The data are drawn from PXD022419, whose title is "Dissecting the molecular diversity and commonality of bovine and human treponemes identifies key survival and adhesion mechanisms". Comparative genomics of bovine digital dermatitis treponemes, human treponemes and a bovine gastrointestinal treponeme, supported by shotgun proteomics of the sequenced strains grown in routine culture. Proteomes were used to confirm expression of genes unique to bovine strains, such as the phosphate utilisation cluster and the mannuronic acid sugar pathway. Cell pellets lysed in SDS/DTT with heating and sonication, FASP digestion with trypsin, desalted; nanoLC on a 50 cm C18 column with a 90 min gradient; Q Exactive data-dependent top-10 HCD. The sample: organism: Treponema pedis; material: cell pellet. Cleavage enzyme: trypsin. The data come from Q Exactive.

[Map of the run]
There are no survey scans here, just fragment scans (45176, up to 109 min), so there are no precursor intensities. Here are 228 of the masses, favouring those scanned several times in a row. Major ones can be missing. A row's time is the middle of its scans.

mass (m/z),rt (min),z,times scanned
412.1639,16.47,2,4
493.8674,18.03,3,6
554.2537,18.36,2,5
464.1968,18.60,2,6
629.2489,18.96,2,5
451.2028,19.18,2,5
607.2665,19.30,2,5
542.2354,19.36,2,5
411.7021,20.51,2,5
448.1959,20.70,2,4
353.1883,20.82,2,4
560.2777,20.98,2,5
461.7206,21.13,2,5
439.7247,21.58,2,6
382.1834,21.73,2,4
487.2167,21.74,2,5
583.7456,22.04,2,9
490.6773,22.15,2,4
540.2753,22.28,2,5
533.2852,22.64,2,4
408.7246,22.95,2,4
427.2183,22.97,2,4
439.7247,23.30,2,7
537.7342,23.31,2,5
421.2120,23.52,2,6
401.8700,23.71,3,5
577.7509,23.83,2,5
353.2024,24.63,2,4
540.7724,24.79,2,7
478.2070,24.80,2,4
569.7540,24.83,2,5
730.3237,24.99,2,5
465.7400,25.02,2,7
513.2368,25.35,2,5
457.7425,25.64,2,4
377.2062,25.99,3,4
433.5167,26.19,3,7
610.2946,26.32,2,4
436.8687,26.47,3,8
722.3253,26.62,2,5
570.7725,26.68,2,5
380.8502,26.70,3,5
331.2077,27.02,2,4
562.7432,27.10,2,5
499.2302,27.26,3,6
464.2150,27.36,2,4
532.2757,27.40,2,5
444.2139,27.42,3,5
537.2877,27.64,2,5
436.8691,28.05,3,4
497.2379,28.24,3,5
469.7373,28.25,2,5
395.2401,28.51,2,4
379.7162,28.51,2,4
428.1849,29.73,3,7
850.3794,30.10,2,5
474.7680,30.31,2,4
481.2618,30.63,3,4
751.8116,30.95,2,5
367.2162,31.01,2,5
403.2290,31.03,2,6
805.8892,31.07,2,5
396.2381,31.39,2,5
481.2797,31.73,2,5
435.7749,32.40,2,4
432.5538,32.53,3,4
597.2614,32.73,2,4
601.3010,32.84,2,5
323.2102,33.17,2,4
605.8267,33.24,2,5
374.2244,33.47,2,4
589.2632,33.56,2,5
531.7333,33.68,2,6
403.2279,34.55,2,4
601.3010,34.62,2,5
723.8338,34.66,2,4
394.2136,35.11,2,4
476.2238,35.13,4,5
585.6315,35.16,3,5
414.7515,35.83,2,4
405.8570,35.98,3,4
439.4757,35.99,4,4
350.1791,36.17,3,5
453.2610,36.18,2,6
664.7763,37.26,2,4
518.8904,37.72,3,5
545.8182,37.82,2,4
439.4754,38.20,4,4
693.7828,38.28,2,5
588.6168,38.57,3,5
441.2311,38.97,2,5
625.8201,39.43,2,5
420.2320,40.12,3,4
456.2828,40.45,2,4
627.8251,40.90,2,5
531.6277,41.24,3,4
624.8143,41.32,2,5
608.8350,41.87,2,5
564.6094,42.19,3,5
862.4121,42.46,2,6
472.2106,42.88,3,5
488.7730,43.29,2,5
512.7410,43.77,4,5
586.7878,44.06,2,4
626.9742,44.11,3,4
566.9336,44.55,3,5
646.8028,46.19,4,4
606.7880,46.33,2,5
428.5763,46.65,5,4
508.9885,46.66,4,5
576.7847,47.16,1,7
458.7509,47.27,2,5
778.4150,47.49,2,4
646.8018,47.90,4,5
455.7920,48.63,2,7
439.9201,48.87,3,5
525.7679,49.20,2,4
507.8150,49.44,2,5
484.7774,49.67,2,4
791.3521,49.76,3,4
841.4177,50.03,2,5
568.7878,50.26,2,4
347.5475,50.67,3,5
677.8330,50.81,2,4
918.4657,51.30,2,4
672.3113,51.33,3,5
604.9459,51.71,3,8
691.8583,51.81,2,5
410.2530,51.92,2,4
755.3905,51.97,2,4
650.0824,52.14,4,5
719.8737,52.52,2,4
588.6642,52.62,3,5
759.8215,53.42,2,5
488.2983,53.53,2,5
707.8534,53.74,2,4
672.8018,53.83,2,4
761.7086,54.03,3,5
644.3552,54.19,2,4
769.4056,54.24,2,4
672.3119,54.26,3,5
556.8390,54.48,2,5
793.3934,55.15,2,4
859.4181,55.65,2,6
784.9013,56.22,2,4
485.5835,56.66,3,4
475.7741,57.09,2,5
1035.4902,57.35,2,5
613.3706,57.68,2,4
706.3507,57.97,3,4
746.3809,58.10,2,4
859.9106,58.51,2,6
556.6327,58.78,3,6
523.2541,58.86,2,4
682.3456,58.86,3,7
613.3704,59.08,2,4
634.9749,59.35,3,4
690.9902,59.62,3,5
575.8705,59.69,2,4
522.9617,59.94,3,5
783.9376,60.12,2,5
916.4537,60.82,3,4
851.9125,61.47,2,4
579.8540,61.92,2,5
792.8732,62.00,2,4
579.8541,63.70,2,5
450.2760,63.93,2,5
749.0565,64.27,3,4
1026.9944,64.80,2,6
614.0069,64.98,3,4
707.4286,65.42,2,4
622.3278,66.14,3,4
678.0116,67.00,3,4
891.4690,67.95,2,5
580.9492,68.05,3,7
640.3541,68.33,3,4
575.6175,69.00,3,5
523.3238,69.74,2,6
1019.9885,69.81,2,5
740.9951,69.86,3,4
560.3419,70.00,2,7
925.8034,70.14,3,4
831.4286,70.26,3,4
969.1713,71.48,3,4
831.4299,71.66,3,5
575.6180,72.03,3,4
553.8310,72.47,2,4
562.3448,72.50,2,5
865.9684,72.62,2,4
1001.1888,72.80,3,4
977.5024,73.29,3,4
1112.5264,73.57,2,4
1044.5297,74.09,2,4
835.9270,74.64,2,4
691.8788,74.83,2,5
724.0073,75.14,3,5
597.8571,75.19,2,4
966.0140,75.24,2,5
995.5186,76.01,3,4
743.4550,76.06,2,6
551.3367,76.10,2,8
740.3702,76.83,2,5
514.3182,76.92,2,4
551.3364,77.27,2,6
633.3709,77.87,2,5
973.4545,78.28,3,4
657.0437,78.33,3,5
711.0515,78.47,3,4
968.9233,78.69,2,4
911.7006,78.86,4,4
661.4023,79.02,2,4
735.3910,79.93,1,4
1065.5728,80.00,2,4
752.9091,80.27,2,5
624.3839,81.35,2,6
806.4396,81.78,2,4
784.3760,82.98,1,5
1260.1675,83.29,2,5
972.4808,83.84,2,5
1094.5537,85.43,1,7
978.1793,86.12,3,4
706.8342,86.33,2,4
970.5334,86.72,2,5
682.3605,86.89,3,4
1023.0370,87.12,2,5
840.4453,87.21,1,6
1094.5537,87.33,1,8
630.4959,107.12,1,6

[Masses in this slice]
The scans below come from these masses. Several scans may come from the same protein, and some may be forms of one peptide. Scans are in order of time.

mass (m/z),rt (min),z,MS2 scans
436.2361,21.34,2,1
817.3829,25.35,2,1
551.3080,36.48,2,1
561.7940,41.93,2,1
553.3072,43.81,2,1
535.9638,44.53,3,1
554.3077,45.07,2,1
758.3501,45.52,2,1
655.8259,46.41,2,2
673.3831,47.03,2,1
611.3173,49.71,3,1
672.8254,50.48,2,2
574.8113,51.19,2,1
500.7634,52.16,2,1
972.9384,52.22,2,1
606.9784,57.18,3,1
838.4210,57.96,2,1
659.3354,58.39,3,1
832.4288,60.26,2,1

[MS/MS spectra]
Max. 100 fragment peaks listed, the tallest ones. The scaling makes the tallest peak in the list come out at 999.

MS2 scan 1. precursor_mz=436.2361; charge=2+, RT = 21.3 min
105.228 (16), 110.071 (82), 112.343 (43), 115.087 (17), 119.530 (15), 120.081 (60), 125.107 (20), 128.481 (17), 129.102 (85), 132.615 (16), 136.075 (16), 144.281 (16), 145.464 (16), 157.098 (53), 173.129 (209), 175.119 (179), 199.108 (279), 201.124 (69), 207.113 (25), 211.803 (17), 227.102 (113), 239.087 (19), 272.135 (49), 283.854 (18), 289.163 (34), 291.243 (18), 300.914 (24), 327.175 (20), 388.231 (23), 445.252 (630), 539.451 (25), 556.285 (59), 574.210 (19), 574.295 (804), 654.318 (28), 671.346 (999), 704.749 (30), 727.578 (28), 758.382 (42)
Matched peaks:
- 129.10: internal-GV-CO
- 157.10: internal-GV
- 173.13: a(2)
- 175.12: y(1)
- 199.11: internal-PE-CO
- 201.12: b(2)
- 227.10: internal-PE
- 272.14: y(2)-NH3
- 289.16: y(2)
- 327.18: y(6)-H2O^2
- 388.23: y(3)
- 445.25: y(4)
- 556.29: y(5)-H2O
- 574.30: y(5)
- 654.32: y(6)-NH3
- 671.35: y(6)
- 758.38: y(7)
Proposed peptide: LSPEGVNR, confident

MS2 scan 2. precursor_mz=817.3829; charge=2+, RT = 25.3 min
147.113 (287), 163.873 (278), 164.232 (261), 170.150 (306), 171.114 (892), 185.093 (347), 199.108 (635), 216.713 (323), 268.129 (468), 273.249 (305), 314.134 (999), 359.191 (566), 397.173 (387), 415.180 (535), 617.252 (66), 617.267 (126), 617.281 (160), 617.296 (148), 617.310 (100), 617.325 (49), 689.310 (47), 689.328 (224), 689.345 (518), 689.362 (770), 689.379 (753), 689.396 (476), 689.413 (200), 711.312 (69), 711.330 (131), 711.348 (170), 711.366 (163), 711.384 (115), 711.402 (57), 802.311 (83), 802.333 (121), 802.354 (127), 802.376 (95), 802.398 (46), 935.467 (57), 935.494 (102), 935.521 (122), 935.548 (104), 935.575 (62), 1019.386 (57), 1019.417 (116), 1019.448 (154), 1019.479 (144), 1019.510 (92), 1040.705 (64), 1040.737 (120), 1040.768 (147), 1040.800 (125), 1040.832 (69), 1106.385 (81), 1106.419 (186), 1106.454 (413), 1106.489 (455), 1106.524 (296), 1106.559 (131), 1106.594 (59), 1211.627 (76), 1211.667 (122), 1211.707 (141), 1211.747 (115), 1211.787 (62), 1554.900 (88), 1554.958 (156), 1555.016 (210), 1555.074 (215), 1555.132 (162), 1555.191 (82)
Matched peaks:
- 147.11: y(1)
- 171.11: a(2)
- 199.11: b(2)
- 268.13: b(3)-H2O
- 314.13: internal-PSE
- 359.19: y(3)
- 397.17: b(4)-H2O
- 415.18: b(4)
- 617.30: y(6)
- 1019.48: y(10)
- 1106.49: y(11)
Proposed peptide: TPSEISTETASGNPDK, fairly confident

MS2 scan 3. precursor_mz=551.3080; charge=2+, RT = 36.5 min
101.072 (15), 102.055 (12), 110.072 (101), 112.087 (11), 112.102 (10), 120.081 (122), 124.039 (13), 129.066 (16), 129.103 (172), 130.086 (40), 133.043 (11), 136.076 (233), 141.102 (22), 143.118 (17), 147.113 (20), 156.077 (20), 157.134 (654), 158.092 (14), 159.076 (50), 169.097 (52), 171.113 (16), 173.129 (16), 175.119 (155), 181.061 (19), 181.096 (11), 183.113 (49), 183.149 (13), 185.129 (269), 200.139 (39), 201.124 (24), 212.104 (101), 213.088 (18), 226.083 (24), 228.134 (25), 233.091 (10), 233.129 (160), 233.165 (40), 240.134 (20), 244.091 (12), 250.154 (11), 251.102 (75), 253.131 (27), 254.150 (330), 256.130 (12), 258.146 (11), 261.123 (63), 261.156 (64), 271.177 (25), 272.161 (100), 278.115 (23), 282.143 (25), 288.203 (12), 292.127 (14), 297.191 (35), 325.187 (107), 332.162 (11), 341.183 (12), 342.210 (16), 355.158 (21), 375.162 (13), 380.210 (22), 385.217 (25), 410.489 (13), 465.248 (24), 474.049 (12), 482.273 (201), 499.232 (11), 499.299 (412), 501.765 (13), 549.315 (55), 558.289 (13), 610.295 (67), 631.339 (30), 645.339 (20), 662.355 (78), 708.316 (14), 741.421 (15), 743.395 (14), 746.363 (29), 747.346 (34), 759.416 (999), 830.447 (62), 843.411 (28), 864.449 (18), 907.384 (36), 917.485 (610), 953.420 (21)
Matched peaks:
- 112.09: imm. R-NH3
- 136.08: imm. Y
- 141.10: internal-AP-CO
- 157.13: a(2)
- 158.09: y(1)-NH3
- 159.08: internal-SA
- 169.10: internal-AP
- 173.13: internal-IS-CO
- 175.12: y(1)
- 183.11: internal-IS-H2O
- 185.13: b(2)
- 200.14: internal-NI-CO
- 201.12: internal-IS
- 212.10: internal-PN
- 228.13: internal-NI
- 233.13: internal-PY-CO
- 254.15: b(3)-H2O
- 256.13: internal-SAP
- 261.12: internal-PY
- 271.18: y(2)-NH3
- 272.16: b(3)
- 288.20: y(2)
- 325.19: b(4)-H2O
- 332.16: internal-APY
- 380.21: y(6)^2
- 385.22: y(3)-NH3
- 482.27: y(4)-NH3
- 499.30: y(4)
- 645.34: y(5)-NH3
- 759.42: y(6)
- 830.45: y(7)
- 917.49: y(8)
Proposed peptide: AISAPYPNIR, confident

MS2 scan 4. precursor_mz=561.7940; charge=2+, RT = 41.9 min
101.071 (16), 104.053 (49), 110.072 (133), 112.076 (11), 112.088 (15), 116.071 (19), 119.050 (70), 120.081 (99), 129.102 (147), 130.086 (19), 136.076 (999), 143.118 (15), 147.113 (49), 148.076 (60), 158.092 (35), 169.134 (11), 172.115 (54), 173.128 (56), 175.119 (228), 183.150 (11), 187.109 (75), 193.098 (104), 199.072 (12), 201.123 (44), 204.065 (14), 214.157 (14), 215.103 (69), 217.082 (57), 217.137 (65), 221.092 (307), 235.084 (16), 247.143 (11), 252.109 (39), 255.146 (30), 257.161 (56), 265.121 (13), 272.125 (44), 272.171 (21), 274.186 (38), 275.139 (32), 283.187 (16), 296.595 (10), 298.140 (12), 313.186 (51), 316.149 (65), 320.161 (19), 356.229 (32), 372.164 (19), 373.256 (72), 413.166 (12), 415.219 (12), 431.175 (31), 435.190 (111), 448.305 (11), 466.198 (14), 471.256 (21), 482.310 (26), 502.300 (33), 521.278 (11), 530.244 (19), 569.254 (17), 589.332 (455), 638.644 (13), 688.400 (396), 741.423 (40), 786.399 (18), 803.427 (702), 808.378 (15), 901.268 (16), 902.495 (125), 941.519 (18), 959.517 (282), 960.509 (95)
Matched peaks:
- 112.09: imm. R-NH3
- 136.08: imm. Y
- 158.09: y(1)-NH3
- 175.12: y(1)
- 187.11: internal-VS
- 193.10: a(2)
- 199.07: internal-SE-H2O
- 215.10: internal-VD
- 217.08: internal-SE
- 221.09: b(2)
- 257.16: y(2)-NH3
- 272.13: internal-GVD
- 274.19: y(2)
- 298.14: internal-VSE-H2O
- 316.15: internal-VSE
- 320.16: b(3)
- 356.23: y(3)-NH3
- 373.26: y(3)
- 415.22: internal-VSEV
- 431.18: internal-DVSE
- 435.19: b(4)
- 471.26: y(9)-H2O^2
- 502.30: y(4)
- 589.33: y(5)
- 688.40: y(6)
- 786.40: y(7)-NH3
- 803.43: y(7)
- 902.50: y(8)
- 959.52: y(9)
Proposed peptide: YGVDVSEVVR, confident

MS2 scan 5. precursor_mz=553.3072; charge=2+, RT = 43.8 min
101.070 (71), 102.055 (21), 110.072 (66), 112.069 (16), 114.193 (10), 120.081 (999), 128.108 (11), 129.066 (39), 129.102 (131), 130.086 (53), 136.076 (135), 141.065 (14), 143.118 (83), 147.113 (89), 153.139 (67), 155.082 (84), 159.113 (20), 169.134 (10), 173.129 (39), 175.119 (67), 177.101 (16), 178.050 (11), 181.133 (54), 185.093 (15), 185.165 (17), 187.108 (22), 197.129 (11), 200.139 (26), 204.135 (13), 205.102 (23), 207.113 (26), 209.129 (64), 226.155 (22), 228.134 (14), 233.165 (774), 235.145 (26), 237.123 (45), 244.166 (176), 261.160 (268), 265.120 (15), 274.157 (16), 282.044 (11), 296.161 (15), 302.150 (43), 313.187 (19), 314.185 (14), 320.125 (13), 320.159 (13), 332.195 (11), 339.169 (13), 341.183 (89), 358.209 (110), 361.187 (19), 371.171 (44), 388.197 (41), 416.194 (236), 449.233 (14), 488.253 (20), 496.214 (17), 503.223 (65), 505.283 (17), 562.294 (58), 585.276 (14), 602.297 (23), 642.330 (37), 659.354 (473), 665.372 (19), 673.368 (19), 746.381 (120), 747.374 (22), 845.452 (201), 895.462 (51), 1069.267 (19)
Matched peaks:
- 120.08: imm. F
- 129.10: y(1)-H2O
- 130.09: y(1)-NH3
- 147.11: y(1)
- 155.08: internal-PG
- 159.11: internal-VS-CO
- 185.09: internal-SP
- 187.11: internal-VS
- 226.16: y(2)-H2O
- 233.17: a(2)
- 244.17: y(2)
- 261.16: b(2)
- 302.15: internal-PGF
- 341.18: y(3)-NH3
- 358.21: y(3)
- 416.19: internal-PGFN
- 488.25: y(4)-NH3
- 505.28: y(4)
- 562.29: y(5)
- 642.33: y(6)-NH3
- 659.35: y(6)
- 746.38: y(7)
- 845.45: y(8)
Proposed peptide: FIVSPGFNPK, confident

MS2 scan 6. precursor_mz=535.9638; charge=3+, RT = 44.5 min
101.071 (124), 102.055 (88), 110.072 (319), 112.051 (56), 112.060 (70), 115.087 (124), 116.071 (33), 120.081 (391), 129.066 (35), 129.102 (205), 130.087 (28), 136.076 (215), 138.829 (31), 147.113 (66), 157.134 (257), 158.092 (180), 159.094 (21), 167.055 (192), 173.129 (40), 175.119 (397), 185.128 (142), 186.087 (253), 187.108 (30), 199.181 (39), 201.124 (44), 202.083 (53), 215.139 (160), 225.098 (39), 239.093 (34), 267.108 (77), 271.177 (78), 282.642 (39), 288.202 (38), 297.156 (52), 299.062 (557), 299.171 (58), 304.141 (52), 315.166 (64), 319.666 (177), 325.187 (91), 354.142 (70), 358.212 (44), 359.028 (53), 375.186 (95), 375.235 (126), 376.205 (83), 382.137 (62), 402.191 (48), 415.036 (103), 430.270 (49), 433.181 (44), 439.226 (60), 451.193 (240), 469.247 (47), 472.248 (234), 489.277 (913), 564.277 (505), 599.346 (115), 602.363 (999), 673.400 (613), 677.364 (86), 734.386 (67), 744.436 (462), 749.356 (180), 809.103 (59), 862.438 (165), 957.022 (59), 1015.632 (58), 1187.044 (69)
Matched peaks:
- 101.07: imm. Q
- 102.06: imm. E
- 110.07: imm. H
- 157.13: internal-AL-CO
- 158.09: y(1)-NH3
- 159.09: y(1)-NH3 13C
- 173.13: internal-SL-CO
- 175.12: y(1)
- 185.13: internal-AL
- 186.09: internal-GQ
- 201.12: internal-SL
- 202.08: internal-NS
- 225.10: internal-SH
- 267.11: internal-HE
- 271.18: y(2)-NH3
- 282.64: b(5)^2
- 288.20: y(2)
- 297.16: internal-LNS-H2O
- 299.17: internal-IGQ
- 315.17: internal-LNS
- 354.14: internal-SHE
- 358.21: y(3)-NH3
- 375.24: y(3)
- 451.19: internal-PSHE
- 472.25: y(4)-NH3
- 489.28: y(4)
- 564.28: b(5)
- 602.36: y(5)
- 673.40: y(6)
- 677.36: b(6)
- 734.39: b(7)
- 744.44: y(7)
- 862.44: b(8)
Proposed peptide: LPSHEIGQAALNSLR, confident

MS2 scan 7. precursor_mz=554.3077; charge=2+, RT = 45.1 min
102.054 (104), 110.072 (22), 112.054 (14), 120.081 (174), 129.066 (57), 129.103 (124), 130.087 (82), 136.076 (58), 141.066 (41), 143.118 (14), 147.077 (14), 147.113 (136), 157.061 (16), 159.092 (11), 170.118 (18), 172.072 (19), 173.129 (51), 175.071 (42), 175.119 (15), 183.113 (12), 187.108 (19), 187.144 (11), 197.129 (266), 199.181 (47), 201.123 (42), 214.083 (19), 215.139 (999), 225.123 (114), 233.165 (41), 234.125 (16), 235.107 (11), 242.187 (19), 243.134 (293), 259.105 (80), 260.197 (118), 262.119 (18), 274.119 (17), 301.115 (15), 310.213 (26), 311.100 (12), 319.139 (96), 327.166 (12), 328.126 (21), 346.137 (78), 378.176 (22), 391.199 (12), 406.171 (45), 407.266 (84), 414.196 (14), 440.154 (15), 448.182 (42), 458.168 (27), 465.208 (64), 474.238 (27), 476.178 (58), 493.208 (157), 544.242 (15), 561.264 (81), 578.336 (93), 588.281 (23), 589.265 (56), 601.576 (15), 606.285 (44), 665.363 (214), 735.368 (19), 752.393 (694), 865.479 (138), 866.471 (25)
Matched peaks:
- 102.05: a(1)
- 120.08: imm. F
- 129.10: y(1)-H2O
- 130.09: y(1)-NH3
- 147.08: internal-SS-CO
- 147.11: y(1)
- 157.06: internal-SS-H2O
- 172.07: internal-GN
- 173.13: internal-IS-CO
- 175.07: internal-SS
- 183.11: internal-IS-H2O
- 201.12: internal-IS
- 215.14: a(2)
- 225.12: b(2)-H2O
- 234.13: internal-NF-CO
- 242.19: y(2)-H2O
- 243.13: b(2)
- 259.11: internal-SGN
- 260.20: y(2)
- 262.12: internal-NF
- 319.14: internal-GNF
- 346.14: internal-SSGN
- 406.17: internal-SGNF
- 407.27: y(3)
- 578.34: y(5)
- 665.36: y(6)
- 735.37: y(7)-NH3
- 752.39: y(7)
- 865.48: y(8)
Proposed peptide: ELISSGNFLK, confident

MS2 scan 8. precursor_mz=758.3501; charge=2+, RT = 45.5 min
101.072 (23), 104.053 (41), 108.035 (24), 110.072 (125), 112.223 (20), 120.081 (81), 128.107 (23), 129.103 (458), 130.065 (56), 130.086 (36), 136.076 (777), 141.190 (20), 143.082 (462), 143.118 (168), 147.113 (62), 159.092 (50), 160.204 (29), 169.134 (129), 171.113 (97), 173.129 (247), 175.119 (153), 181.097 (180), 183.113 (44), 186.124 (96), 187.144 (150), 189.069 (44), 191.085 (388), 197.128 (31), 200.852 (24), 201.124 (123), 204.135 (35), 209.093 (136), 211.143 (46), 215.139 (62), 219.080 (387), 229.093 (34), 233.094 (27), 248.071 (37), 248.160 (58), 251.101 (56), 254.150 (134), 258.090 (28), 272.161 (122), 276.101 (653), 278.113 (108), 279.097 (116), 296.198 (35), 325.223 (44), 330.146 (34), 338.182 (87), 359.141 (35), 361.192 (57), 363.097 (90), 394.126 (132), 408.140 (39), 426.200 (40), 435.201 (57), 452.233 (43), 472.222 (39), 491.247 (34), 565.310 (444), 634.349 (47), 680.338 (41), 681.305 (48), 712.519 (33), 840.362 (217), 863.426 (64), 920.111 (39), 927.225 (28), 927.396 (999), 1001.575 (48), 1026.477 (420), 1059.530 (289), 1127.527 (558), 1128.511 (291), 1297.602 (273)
Matched peaks:
- 104.05: imm. M
- 136.08: imm. Y
- 143.12: internal-GL-CO
- 171.11: internal-GL
- 173.13: internal-TV-CO
- 175.12: y(1)
- 183.11: internal-TV-H2O
- 187.14: internal-LT-CO
- 189.07: internal-MG
- 191.09: a(2)
- 197.13: internal-LT-H2O
- 201.12: internal-TV
- 215.14: internal-LT
- 219.08: b(2)
- 248.07: internal-SC[+57.0215]
- 254.15: internal-GLT-H2O
- 258.09: b(3)-H2O
- 272.16: internal-GLT
- 276.10: b(3)
- 278.11: internal-NY
- 338.18: y(2)
- 363.10: internal-SC[+57.0215]D
- 435.20: y(3)-NH3
- 452.23: y(3)
- 472.22: b(5)-H2O
- 565.31: y(4)
- 680.34: y(5)
- 840.36: y(6)
- 927.40: y(7)
- 1026.48: y(8)
- 1127.53: y(9)
- 1297.60: y(11)
Proposed peptide: SMGLTVSC[+57.0215]DLNYR, confident

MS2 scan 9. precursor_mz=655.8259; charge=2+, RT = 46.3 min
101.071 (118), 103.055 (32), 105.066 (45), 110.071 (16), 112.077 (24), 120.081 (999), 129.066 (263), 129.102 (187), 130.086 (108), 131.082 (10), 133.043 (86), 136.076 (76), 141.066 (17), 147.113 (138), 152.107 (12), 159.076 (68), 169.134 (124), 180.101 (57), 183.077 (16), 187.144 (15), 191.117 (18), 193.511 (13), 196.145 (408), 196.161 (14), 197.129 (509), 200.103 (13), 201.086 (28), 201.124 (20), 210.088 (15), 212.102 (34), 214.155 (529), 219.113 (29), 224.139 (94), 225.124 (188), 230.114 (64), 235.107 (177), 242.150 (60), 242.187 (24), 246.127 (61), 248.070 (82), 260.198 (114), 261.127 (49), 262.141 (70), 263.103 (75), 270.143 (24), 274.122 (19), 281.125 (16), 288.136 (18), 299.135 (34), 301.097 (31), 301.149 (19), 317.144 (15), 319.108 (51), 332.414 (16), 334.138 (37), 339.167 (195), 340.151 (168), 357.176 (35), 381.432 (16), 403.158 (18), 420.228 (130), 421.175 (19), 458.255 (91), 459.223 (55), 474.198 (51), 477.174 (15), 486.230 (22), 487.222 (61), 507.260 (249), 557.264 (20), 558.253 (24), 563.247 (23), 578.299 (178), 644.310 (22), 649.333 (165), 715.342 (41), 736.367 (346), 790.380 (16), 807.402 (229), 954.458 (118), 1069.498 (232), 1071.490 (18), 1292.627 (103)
Matched peaks:
- 101.07: a(1)
- 120.08: imm. F
- 129.10: y(1)-H2O
- 130.09: y(1)-NH3
- 131.08: internal-AS-CO
- 133.04: imm. C(cam)
- 141.07: internal-AS-H2O
- 147.11: y(1)
- 159.08: internal-AS
- 191.12: internal-FA-CO
- 212.10: internal-ASA-H2O
- 214.16: a(2)
- 219.11: internal-FA
- 224.14: b(2)-H2O
- 225.12: b(2)-NH3
- 230.11: internal-ASA
- 235.11: internal-DF-CO
- 242.15: b(2)
- 242.19: y(2)-H2O
- 246.13: internal-C[+57.0215]L-CO
- 248.07: internal-SC[+57.0215]
- 260.20: y(2)
- 263.10: internal-DF
- 274.12: internal-C[+57.0215]L
- 301.10: internal-ASC[+57.0215]-H2O
- 301.15: internal-ASAA
- 317.14: internal-SAAS
- 319.11: internal-ASC[+57.0215]
- 334.14: internal-DFA
- 339.17: b(3)-H2O
- 340.15: b(3)-NH3
- 357.18: b(3)
- 420.23: y(3)
- 421.18: internal-DFAS
- 486.23: b(4)-H2O
- 487.22: b(4)-NH3
- 507.26: y(4)
- 558.25: b(5)-NH3
- 578.30: y(5)
- 644.31: b(6)-H2O
- 649.33: y(6)
- 715.34: b(7)-H2O
- 736.37: y(7)
- 790.38: y(8)-NH3
- 807.40: y(8)
- 1069.50: y(10)
Proposed peptide: QIDFASAASC[+57.0215]LK, confident

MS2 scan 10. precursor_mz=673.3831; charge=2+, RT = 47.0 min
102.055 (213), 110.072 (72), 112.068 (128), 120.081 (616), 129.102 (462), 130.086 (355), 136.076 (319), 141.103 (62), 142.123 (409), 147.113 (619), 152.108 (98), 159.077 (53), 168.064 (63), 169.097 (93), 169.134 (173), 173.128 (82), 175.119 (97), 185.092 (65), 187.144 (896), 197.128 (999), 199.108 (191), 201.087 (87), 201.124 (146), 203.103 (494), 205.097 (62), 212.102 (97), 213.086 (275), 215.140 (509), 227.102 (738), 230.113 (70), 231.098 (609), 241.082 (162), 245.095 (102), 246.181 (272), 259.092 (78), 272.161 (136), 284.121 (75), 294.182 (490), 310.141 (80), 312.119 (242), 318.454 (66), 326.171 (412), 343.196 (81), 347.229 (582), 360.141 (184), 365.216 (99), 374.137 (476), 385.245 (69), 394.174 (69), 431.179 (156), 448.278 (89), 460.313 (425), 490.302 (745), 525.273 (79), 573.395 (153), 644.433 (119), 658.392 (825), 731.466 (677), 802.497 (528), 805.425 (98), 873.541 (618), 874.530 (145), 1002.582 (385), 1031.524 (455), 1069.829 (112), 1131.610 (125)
Matched peaks:
- 102.06: imm. E
- 129.10: y(1)-H2O
- 130.09: y(1)-NH3
- 147.11: y(1)
- 159.08: internal-AS
- 173.13: internal-TV-CO
- 187.14: a(2)
- 197.13: b(2)-H2O
- 201.09: internal-EA
- 201.12: internal-TV
- 203.10: internal-TE-CO
- 212.10: internal-AAS-H2O
- 213.09: internal-TE-H2O
- 215.14: b(2)
- 230.11: internal-AAS
- 231.10: internal-TE
- 241.08: internal-EE-H2O
- 246.18: y(2)
- 259.09: internal-EE
- 272.16: internal-SAL
- 326.17: b(3)-H2O
- 343.20: internal-ASAL
- 347.23: y(3)
- 360.14: internal-TEE
- 385.25: internal-SALL
- 431.18: internal-TEEA
- 460.31: y(4)
- 573.40: y(5)
- 644.43: y(6)
- 731.47: y(7)
- 802.50: y(8)
- 873.54: y(9)
- 1002.58: y(10)
Proposed peptide: ITEEAASALLTVK, confident

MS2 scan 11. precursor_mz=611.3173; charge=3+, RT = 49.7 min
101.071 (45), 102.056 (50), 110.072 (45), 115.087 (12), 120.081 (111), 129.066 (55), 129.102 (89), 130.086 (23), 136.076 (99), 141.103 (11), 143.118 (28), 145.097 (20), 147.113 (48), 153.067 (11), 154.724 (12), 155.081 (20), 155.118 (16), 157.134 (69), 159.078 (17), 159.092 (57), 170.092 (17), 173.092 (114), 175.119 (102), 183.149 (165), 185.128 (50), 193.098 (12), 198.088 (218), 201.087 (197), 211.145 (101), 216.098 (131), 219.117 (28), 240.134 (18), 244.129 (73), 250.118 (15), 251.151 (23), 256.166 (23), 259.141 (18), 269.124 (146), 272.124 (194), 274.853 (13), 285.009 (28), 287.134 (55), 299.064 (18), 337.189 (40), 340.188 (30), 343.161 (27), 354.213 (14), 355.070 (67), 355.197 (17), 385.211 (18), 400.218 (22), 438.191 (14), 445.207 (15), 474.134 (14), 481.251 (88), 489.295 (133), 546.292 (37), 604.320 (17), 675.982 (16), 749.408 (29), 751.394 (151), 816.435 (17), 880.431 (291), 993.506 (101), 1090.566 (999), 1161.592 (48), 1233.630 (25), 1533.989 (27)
Matched peaks:
- 101.07: a(2)
- 102.06: imm. E
- 120.08: imm. F
- 129.07: b(2)
- 157.13: internal-AI-CO
- 159.08: internal-SA
- 159.09: imm. W
- 173.09: internal-AE-CO
- 175.12: y(1)
- 183.15: internal-PI-CO
- 185.13: internal-AI
- 198.09: b(3)-H2O
- 201.09: internal-AE
- 211.15: internal-PI
- 216.10: b(3)
- 240.13: internal-AAP
- 256.17: internal-AIA
- 259.14: a(4)
- 269.12: b(4)-H2O
- 272.12: internal-AEA
- 287.13: b(4)
- 340.19: internal-PIE
- 343.16: internal-AEAA
- 385.21: internal-AIAE
- 400.22: b(5)
- 489.30: y(3)
- 604.32: y(4)
- 751.39: y(5)
- 880.43: y(6)
- 993.51: y(7)
- 1090.57: y(8)
- 1161.59: y(9)
Proposed peptide: AGSAIAEAAPIEFDWKR, confident

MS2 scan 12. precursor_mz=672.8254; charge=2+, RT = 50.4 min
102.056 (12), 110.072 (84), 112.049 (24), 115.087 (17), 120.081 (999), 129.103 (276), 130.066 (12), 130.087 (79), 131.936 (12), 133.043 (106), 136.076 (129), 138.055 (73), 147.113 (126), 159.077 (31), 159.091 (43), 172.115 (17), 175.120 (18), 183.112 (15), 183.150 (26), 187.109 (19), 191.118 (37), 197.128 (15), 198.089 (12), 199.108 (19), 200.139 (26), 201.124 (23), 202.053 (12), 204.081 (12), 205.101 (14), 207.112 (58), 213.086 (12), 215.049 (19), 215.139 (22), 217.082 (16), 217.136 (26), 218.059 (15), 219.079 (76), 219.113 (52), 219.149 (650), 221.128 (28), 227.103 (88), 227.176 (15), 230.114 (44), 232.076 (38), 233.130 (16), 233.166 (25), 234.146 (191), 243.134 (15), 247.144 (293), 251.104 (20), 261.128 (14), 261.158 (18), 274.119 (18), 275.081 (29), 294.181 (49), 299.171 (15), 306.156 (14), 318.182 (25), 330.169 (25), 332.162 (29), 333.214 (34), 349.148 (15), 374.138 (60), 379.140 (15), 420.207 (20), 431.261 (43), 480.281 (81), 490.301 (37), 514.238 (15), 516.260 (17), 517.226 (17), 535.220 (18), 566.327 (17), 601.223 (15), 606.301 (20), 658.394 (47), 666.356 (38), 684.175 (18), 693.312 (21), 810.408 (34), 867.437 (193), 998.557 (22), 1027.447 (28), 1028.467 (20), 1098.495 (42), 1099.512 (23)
Matched peaks:
- 120.08: imm. F
- 129.10: y(1)-H2O
- 130.09: y(1)-NH3
- 133.04: imm. C(cam)
- 147.11: y(1)
- 159.09: imm. W
- 187.11: internal-VS
- 191.12: internal-FA-CO
- 204.08: internal-AC[+57.0215]-CO
- 218.06: internal-C[+57.0215]G
- 219.11: internal-FA
- 219.15: a(2)
- 232.08: internal-AC[+57.0215]
- 234.15: y(2)
- 247.14: b(2)
- 274.12: internal-SW
- 275.08: internal-C[+57.0215]GG
- 318.18: b(3)
- 333.21: y(3)
- 480.28: y(4)
- 514.24: y(9)^2
- 517.23: b(5)-H2O
- 666.36: y(5)
- 810.41: y(7)
- 867.44: y(8)
- 1098.50: y(10)
Proposed peptide: VFAC[+57.0215]GGSWFVSK, confident

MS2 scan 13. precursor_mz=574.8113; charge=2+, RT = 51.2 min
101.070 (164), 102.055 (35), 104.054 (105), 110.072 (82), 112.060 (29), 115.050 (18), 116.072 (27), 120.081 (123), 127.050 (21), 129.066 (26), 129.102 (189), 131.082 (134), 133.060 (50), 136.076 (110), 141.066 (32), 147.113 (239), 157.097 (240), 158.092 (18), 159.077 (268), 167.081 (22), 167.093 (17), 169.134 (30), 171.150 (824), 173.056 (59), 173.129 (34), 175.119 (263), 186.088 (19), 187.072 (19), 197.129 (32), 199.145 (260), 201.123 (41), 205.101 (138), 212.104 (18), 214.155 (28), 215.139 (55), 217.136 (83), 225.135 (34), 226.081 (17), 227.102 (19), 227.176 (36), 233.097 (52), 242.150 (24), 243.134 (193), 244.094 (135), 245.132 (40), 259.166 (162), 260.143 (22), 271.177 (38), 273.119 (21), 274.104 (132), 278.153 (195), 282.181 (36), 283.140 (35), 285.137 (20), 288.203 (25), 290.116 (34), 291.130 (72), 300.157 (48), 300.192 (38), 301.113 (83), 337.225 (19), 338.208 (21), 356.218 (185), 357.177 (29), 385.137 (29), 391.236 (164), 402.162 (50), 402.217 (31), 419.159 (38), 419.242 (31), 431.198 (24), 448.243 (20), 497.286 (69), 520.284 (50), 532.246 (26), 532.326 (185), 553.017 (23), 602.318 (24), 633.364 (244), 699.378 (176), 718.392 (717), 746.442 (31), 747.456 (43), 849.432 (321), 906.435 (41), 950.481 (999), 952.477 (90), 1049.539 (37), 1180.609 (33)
Matched peaks:
- 102.06: imm. E
- 104.05: imm. M
- 158.09: y(1)-NH3
- 171.15: a(2)
- 173.13: internal-VT-CO
- 175.12: y(1)
- 187.07: internal-GE
- 199.15: b(2)
- 201.12: internal-VT
- 205.10: internal-TM-CO
- 215.14: internal-EL-CO
- 217.14: internal-LM-CO
- 233.10: internal-TM
- 243.13: internal-EL
- 245.13: internal-LM
- 271.18: y(2)-NH3
- 282.18: b(3)-H2O
- 288.20: y(2)
- 290.12: internal-TMG
- 300.16: internal-GEL
- 300.19: b(3)
- 402.22: y(3)-NH3
- 419.16: internal-TMGE
- 419.24: y(3)
- 431.20: internal-MGEL
- 532.33: y(4)
- 718.39: y(6)
- 849.43: y(7)
- 950.48: y(8)
- 1049.54: y(9)
Proposed peptide: VVTMGELMLR, confident
Apparently also in the isolation window: TGDQILELMK, charge 2, m/z 574.31; its peaks: y(1) 147.11, b(2) 159.08, b(3) 274.10, y(2) 278.15, y(3) 391.24, b(4) 402.16, y(4) 520.28, y(5) 633.36

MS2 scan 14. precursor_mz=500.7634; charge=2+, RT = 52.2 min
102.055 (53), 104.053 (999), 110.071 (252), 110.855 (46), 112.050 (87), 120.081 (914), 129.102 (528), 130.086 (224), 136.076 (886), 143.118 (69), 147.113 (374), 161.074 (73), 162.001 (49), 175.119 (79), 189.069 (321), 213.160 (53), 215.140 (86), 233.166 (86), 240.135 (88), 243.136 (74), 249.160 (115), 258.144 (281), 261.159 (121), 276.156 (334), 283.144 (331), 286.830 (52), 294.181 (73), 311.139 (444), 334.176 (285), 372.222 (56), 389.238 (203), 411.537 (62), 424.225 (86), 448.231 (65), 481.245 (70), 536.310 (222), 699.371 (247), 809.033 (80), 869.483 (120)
Matched peaks:
- 102.06: imm. E
- 104.05: imm. M
- 120.08: imm. F
- 129.10: y(1)-H2O
- 130.09: y(1)-NH3
- 136.08: imm. Y
- 147.11: y(1)
- 161.07: a(2)
- 189.07: b(2)
- 215.14: internal-LE-CO
- 233.17: internal-FL-CO
- 243.14: internal-LE
- 258.14: y(2)-H2O
- 261.16: internal-FL
- 276.16: y(2)
- 283.14: internal-YF-CO
- 311.14: internal-YF
- 334.18: internal-GIY
- 389.24: y(3)
- 424.23: internal-IYF
- 481.25: internal-GIYF
- 536.31: y(4)
- 699.37: y(5)
- 869.48: y(7)
Proposed peptide: MGIYFLEK, confident

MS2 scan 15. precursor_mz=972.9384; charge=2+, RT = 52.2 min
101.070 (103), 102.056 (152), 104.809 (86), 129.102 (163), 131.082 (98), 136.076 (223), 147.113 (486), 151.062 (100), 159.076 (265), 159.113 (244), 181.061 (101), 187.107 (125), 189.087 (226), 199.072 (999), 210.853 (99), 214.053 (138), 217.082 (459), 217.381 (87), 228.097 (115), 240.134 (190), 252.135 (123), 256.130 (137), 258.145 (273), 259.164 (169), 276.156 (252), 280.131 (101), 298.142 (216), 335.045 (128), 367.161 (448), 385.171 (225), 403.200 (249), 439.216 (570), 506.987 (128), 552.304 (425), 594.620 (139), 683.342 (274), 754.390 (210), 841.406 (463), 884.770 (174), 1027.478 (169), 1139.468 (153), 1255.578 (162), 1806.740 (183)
Matched peaks:
- 102.06: a(1)
- 129.10: y(1)-H2O
- 131.08: internal-SA-CO
- 136.08: imm. Y
- 147.11: y(1)
- 159.08: internal-SA
- 159.11: internal-SV-CO
- 187.11: internal-SV
- 189.09: a(2)
- 199.07: b(2)-H2O
- 217.08: b(2)
- 258.15: y(2)-H2O
- 276.16: y(2)
- 298.14: b(3)-H2O
- 385.17: b(4)-H2O
- 403.20: internal-SAML
- 439.22: y(3)
- 552.30: y(4)
- 683.34: y(5)
- 754.39: y(6)
- 841.41: y(7)
- 1027.48: y(8)
- 1255.58: y(10)
Proposed peptide: ESVSASENNWSAMLYEK, confident

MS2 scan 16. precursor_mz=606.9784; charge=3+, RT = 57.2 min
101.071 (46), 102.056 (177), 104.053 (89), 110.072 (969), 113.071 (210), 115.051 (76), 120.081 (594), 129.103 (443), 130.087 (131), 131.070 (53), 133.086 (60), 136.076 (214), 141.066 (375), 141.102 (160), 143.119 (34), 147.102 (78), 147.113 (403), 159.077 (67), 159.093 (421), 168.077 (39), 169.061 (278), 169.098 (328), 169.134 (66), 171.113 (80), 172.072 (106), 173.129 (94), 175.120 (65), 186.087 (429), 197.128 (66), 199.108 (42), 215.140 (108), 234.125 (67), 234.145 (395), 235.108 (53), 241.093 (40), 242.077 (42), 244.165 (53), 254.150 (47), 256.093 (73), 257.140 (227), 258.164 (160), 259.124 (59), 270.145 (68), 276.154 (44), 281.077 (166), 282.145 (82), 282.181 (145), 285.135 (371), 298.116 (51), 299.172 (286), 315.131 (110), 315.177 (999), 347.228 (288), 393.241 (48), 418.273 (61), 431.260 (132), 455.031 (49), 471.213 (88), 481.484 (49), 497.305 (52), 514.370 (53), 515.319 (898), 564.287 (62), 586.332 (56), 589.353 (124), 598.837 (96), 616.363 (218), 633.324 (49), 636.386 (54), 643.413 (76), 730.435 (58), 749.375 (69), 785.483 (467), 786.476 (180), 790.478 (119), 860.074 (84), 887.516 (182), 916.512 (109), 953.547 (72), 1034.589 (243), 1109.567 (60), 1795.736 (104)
Matched peaks:
- 102.06: imm. E
- 110.07: imm. H
- 120.08: imm. F
- 129.10: y(1)-H2O
- 130.09: y(1)-NH3
- 141.07: internal-TG-H2O
- 141.10: internal-PA-CO
- 143.12: internal-GI-CO
- 147.11: y(1)
- 159.08: internal-TG
- 159.09: imm. W
- 168.08: b(2)-H2O
- 169.06: b(2)-NH3
- 169.10: internal-PA
- 171.11: internal-GI
- 186.09: b(2)
- 197.13: internal-IT-H2O
- 199.11: internal-TP
- 215.14: internal-IT
- 234.15: y(2)
- 257.14: internal-FH-CO
- 258.16: y(5)^2
- 270.15: internal-TPA
- 282.18: internal-PAL
- 285.14: internal-FH
- 315.13: b(3)
- 347.23: y(3)
- 471.21: internal-WFH
- 497.31: y(5)-H2O
- 515.32: y(5)
- 586.33: y(11)^2
- 616.36: y(6)
- 786.48: y(8)
- 887.52: y(9)
- 1034.59: y(10)
Proposed peptide: NAEWFHFTGITPALSK, confident

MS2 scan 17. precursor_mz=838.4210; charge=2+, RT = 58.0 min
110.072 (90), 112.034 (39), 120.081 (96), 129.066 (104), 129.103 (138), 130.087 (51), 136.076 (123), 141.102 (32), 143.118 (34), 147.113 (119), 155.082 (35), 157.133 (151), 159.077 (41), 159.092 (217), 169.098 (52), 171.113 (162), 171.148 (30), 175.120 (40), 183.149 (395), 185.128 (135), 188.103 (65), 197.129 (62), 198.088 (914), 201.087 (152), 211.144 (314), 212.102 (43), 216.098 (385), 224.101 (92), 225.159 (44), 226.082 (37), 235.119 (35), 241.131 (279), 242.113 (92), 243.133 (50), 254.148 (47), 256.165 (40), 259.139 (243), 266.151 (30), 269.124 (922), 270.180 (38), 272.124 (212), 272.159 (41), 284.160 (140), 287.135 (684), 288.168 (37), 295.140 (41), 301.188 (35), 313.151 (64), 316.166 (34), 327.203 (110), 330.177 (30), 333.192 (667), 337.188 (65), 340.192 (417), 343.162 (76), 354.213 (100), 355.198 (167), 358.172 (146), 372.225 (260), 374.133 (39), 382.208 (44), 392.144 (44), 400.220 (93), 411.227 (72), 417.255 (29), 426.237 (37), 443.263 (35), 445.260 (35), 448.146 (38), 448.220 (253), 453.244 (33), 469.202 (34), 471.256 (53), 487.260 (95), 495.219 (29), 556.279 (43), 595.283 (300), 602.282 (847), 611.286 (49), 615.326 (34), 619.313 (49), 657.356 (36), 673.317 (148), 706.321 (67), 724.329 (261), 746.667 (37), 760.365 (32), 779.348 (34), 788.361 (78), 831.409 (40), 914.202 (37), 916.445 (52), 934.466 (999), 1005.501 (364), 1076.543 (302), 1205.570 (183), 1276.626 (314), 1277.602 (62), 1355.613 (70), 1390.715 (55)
Compared with scan 11, this peptide measures about 156.10 Da lighter. Recurring here: that scan's b(2), b(3), b(4) and b(5). Moved by the same mass: scan 11's y(3) to 333.19 (y(2) here), y(4) to 448.22 (y(3) here), y(5) to 595.28 (y(4) here), y(6) to 724.33 (y(5) here), y(8) to 934.47 (y(7) here).
Matched peaks:
- 120.08: imm. F
- 129.07: b(2)
- 129.10: y(1)-H2O
- 130.09: y(1)-NH3
- 141.10: internal-AP-CO
- 147.11: y(1)
- 157.13: internal-AI-CO
- 159.08: internal-SA
- 159.09: imm. W
- 169.10: internal-AP
- 183.15: internal-PI-CO
- 185.13: internal-AI
- 188.10: a(3)
- 198.09: b(3)-H2O
- 201.09: internal-AE
- 211.14: internal-PI
- 216.10: b(3)
- 243.13: internal-IE
- 254.15: internal-SAI-H2O
- 256.17: internal-AIA
- 259.14: a(4)
- 269.12: b(4)-H2O
- 272.12: internal-AEA
- 272.16: internal-SAI
- 287.14: b(4)
- 316.17: y(2)-NH3
- 333.19: y(2)
- 343.16: internal-AEAA
- 372.23: a(5)
- 374.13: internal-EFD-H2O
- 382.21: b(5)-H2O
- 392.14: internal-EFD
- 400.22: b(5)
- 411.23: internal-APIE
- 443.26: a(6)
- 448.22: y(3)
- 453.24: b(6)-H2O
- 471.26: b(6)
- 595.28: y(4)
- 602.28: internal-PIEFD
- 706.32: y(5)-H2O
- 724.33: y(5)
- 788.36: internal-PIEFDW
- 934.47: y(7)
- 1005.50: y(8)
- 1076.54: y(9)
- 1276.63: y(11)
Proposed peptide: AGSAIAEAAPIEFDWK, confident

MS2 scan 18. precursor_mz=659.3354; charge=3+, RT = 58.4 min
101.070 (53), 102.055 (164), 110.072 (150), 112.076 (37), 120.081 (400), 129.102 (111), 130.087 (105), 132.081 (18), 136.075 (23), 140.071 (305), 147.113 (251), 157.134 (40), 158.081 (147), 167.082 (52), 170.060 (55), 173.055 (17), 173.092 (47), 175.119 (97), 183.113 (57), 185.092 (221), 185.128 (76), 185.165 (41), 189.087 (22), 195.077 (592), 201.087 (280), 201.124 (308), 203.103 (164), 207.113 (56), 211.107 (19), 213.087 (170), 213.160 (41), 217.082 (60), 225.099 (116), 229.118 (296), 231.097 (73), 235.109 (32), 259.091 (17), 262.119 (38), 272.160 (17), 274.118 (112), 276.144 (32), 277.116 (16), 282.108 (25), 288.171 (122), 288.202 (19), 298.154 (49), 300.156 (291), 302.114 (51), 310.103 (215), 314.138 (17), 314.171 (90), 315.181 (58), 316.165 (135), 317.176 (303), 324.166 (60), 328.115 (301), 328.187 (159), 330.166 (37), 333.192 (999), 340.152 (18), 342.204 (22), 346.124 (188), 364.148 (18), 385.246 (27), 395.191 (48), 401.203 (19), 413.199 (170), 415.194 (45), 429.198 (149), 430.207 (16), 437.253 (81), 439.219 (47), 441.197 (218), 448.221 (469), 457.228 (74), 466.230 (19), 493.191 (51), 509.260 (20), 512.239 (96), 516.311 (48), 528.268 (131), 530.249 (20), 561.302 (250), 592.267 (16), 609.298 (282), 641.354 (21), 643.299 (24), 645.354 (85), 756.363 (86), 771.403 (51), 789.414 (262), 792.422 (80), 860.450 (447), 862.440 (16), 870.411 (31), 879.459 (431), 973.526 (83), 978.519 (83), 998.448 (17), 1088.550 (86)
Matched peaks:
- 101.07: imm. Q
- 102.06: imm. E
- 110.07: imm. H
- 120.08: imm. F
- 175.12: y(1)
- 225.10: b(2)
- 288.20: y(2)
- 314.17: y(5)-H2O^2
- 324.17: b(3)
- 437.25: b(4)
- 516.31: y(4)
- 609.30: b(6)
- 645.35: y(5)
- 756.36: b(7)
- 792.42: y(6)
- 862.44: y(7)-NH3
- 870.41: b(8)
- 879.46: y(7)
- 978.52: y(8)
Proposed peptide: HSVIGDFNQVSFEEVLR, confident

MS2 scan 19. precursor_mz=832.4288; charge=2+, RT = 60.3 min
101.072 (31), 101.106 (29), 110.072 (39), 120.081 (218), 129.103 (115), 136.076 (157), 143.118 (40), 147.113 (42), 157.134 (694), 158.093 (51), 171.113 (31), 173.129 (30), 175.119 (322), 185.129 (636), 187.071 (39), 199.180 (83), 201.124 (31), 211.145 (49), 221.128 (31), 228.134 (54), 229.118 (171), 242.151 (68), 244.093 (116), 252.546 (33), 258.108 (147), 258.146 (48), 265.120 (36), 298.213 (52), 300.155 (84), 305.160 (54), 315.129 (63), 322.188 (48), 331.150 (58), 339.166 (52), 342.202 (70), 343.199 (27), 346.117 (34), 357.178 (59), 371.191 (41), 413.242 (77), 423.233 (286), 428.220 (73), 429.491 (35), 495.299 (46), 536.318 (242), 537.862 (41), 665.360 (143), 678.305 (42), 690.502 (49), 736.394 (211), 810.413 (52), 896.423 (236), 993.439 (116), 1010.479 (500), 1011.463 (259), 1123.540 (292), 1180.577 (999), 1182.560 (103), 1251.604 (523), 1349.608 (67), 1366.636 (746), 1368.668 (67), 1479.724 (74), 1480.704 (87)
Matched peaks:
- 120.08: imm. F
- 143.12: internal-GL-CO
- 157.13: a(2)
- 158.09: y(1)-NH3
- 171.11: internal-GL
- 175.12: y(1)
- 185.13: b(2)
- 187.07: internal-DA
- 201.12: internal-LD-CO
- 228.13: internal-LN
- 229.12: internal-LD
- 242.15: internal-AGL
- 244.09: internal-DAG
- 298.21: b(3)
- 300.16: internal-LDA
- 305.16: y(2)-NH3
- 322.19: y(2)
- 342.20: internal-LLD
- 346.12: internal-NC[+57.0215]A
- 357.18: internal-LDAG
- 413.24: b(4)
- 423.23: y(3)
- 536.32: y(4)
- 665.36: y(5)
- 736.39: y(6)
- 896.42: y(7)
- 993.44: y(8)-NH3
- 1010.48: y(8)
- 1123.54: y(9)
- 1180.58: y(10)
- 1251.60: y(11)
- 1349.61: y(12)-NH3
- 1366.64: y(12)
- 1479.72: y(13)
Proposed peptide: ALLDAGLNC[+57.0215]AEITFR, confident

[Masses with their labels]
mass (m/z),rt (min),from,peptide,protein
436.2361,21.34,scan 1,LSPEGVNR,2-dehydro-3-deoxy-phosphogluconate aldolase (S5ZKA0)
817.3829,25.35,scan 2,TPSEISTETASGNPDK,2-dehydro-3-deoxy-phosphogluconate aldolase (S5ZKA0)
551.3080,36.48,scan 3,AISAPYPNIR,2-dehydro-3-deoxy-phosphogluconate aldolase (S5ZKA0)
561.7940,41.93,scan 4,YGVDVSEVVR,2-dehydro-3-deoxy-phosphogluconate aldolase (S5ZKA0)
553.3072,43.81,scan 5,FIVSPGFNPK,2-dehydro-3-deoxy-phosphogluconate aldolase (S5ZKA0)
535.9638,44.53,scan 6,LPSHEIGQAALNSLR,2-dehydro-3-deoxy-phosphogluconate aldolase (S5ZKA0)
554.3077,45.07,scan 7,ELISSGNFLK,2-dehydro-3-deoxy-phosphogluconate aldolase (S5ZKA0)
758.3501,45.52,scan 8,SMGLTVSC[+57.0215]DLNYR,2-dehydro-3-deoxy-phosphogluconate aldolase (S5ZKA0)
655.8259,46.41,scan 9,QIDFASAASC[+57.0215]LK,2-dehydro-3-deoxy-phosphogluconate aldolase (S5ZKA0)
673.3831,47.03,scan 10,ITEEAASALLTVK,2-dehydro-3-deoxy-phosphogluconate aldolase (S5ZKA0)
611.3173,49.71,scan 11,AGSAIAEAAPIEFDWKR,2-dehydro-3-deoxy-phosphogluconate aldolase (S5ZKA0)
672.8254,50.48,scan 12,VFAC[+57.0215]GGSWFVSK,2-dehydro-3-deoxy-phosphogluconate aldolase (S5ZKA0)
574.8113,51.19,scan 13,VVTMGELMLR,2-dehydro-3-deoxy-phosphogluconate aldolase (S5ZKA0)
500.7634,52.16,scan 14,MGIYFLEK,2-dehydro-3-deoxy-phosphogluconate aldolase (S5ZKA0)
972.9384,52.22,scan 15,ESVSASENNWSAMLYEK,2-dehydro-3-deoxy-phosphogluconate aldolase (S5ZKA0)
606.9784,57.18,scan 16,NAEWFHFTGITPALSK,2-dehydro-3-deoxy-phosphogluconate aldolase (S5ZKA0)
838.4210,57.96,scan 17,AGSAIAEAAPIEFDWK,2-dehydro-3-deoxy-phosphogluconate aldolase (S5ZKA0)
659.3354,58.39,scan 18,HSVIGDFNQVSFEEVLR,2-dehydro-3-deoxy-phosphogluconate aldolase (S5ZKA0)
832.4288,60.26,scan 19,ALLDAGLNC[+57.0215]AEITFR,2-dehydro-3-deoxy-phosphogluconate aldolase (S5ZKA0)

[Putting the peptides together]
- Scans 1, 2, 3, 4, 5, 6, 7, 8, 9, 10, 11, 12, 13, 14, 15, 16, 17, 18 and 19: 19 peptides of 2-dehydro-3-deoxy-phosphogluconate aldolase (TPE_0516, S5ZKA0, Treponema pedis). These scans cover residues 31-45, 86-95, 144-153, 174-208, 229-244, 262-279, 314-328, 330-339, 344-351, 365-381, 385-400, 415-427, 502-518 and 558-586 of its 598 residues.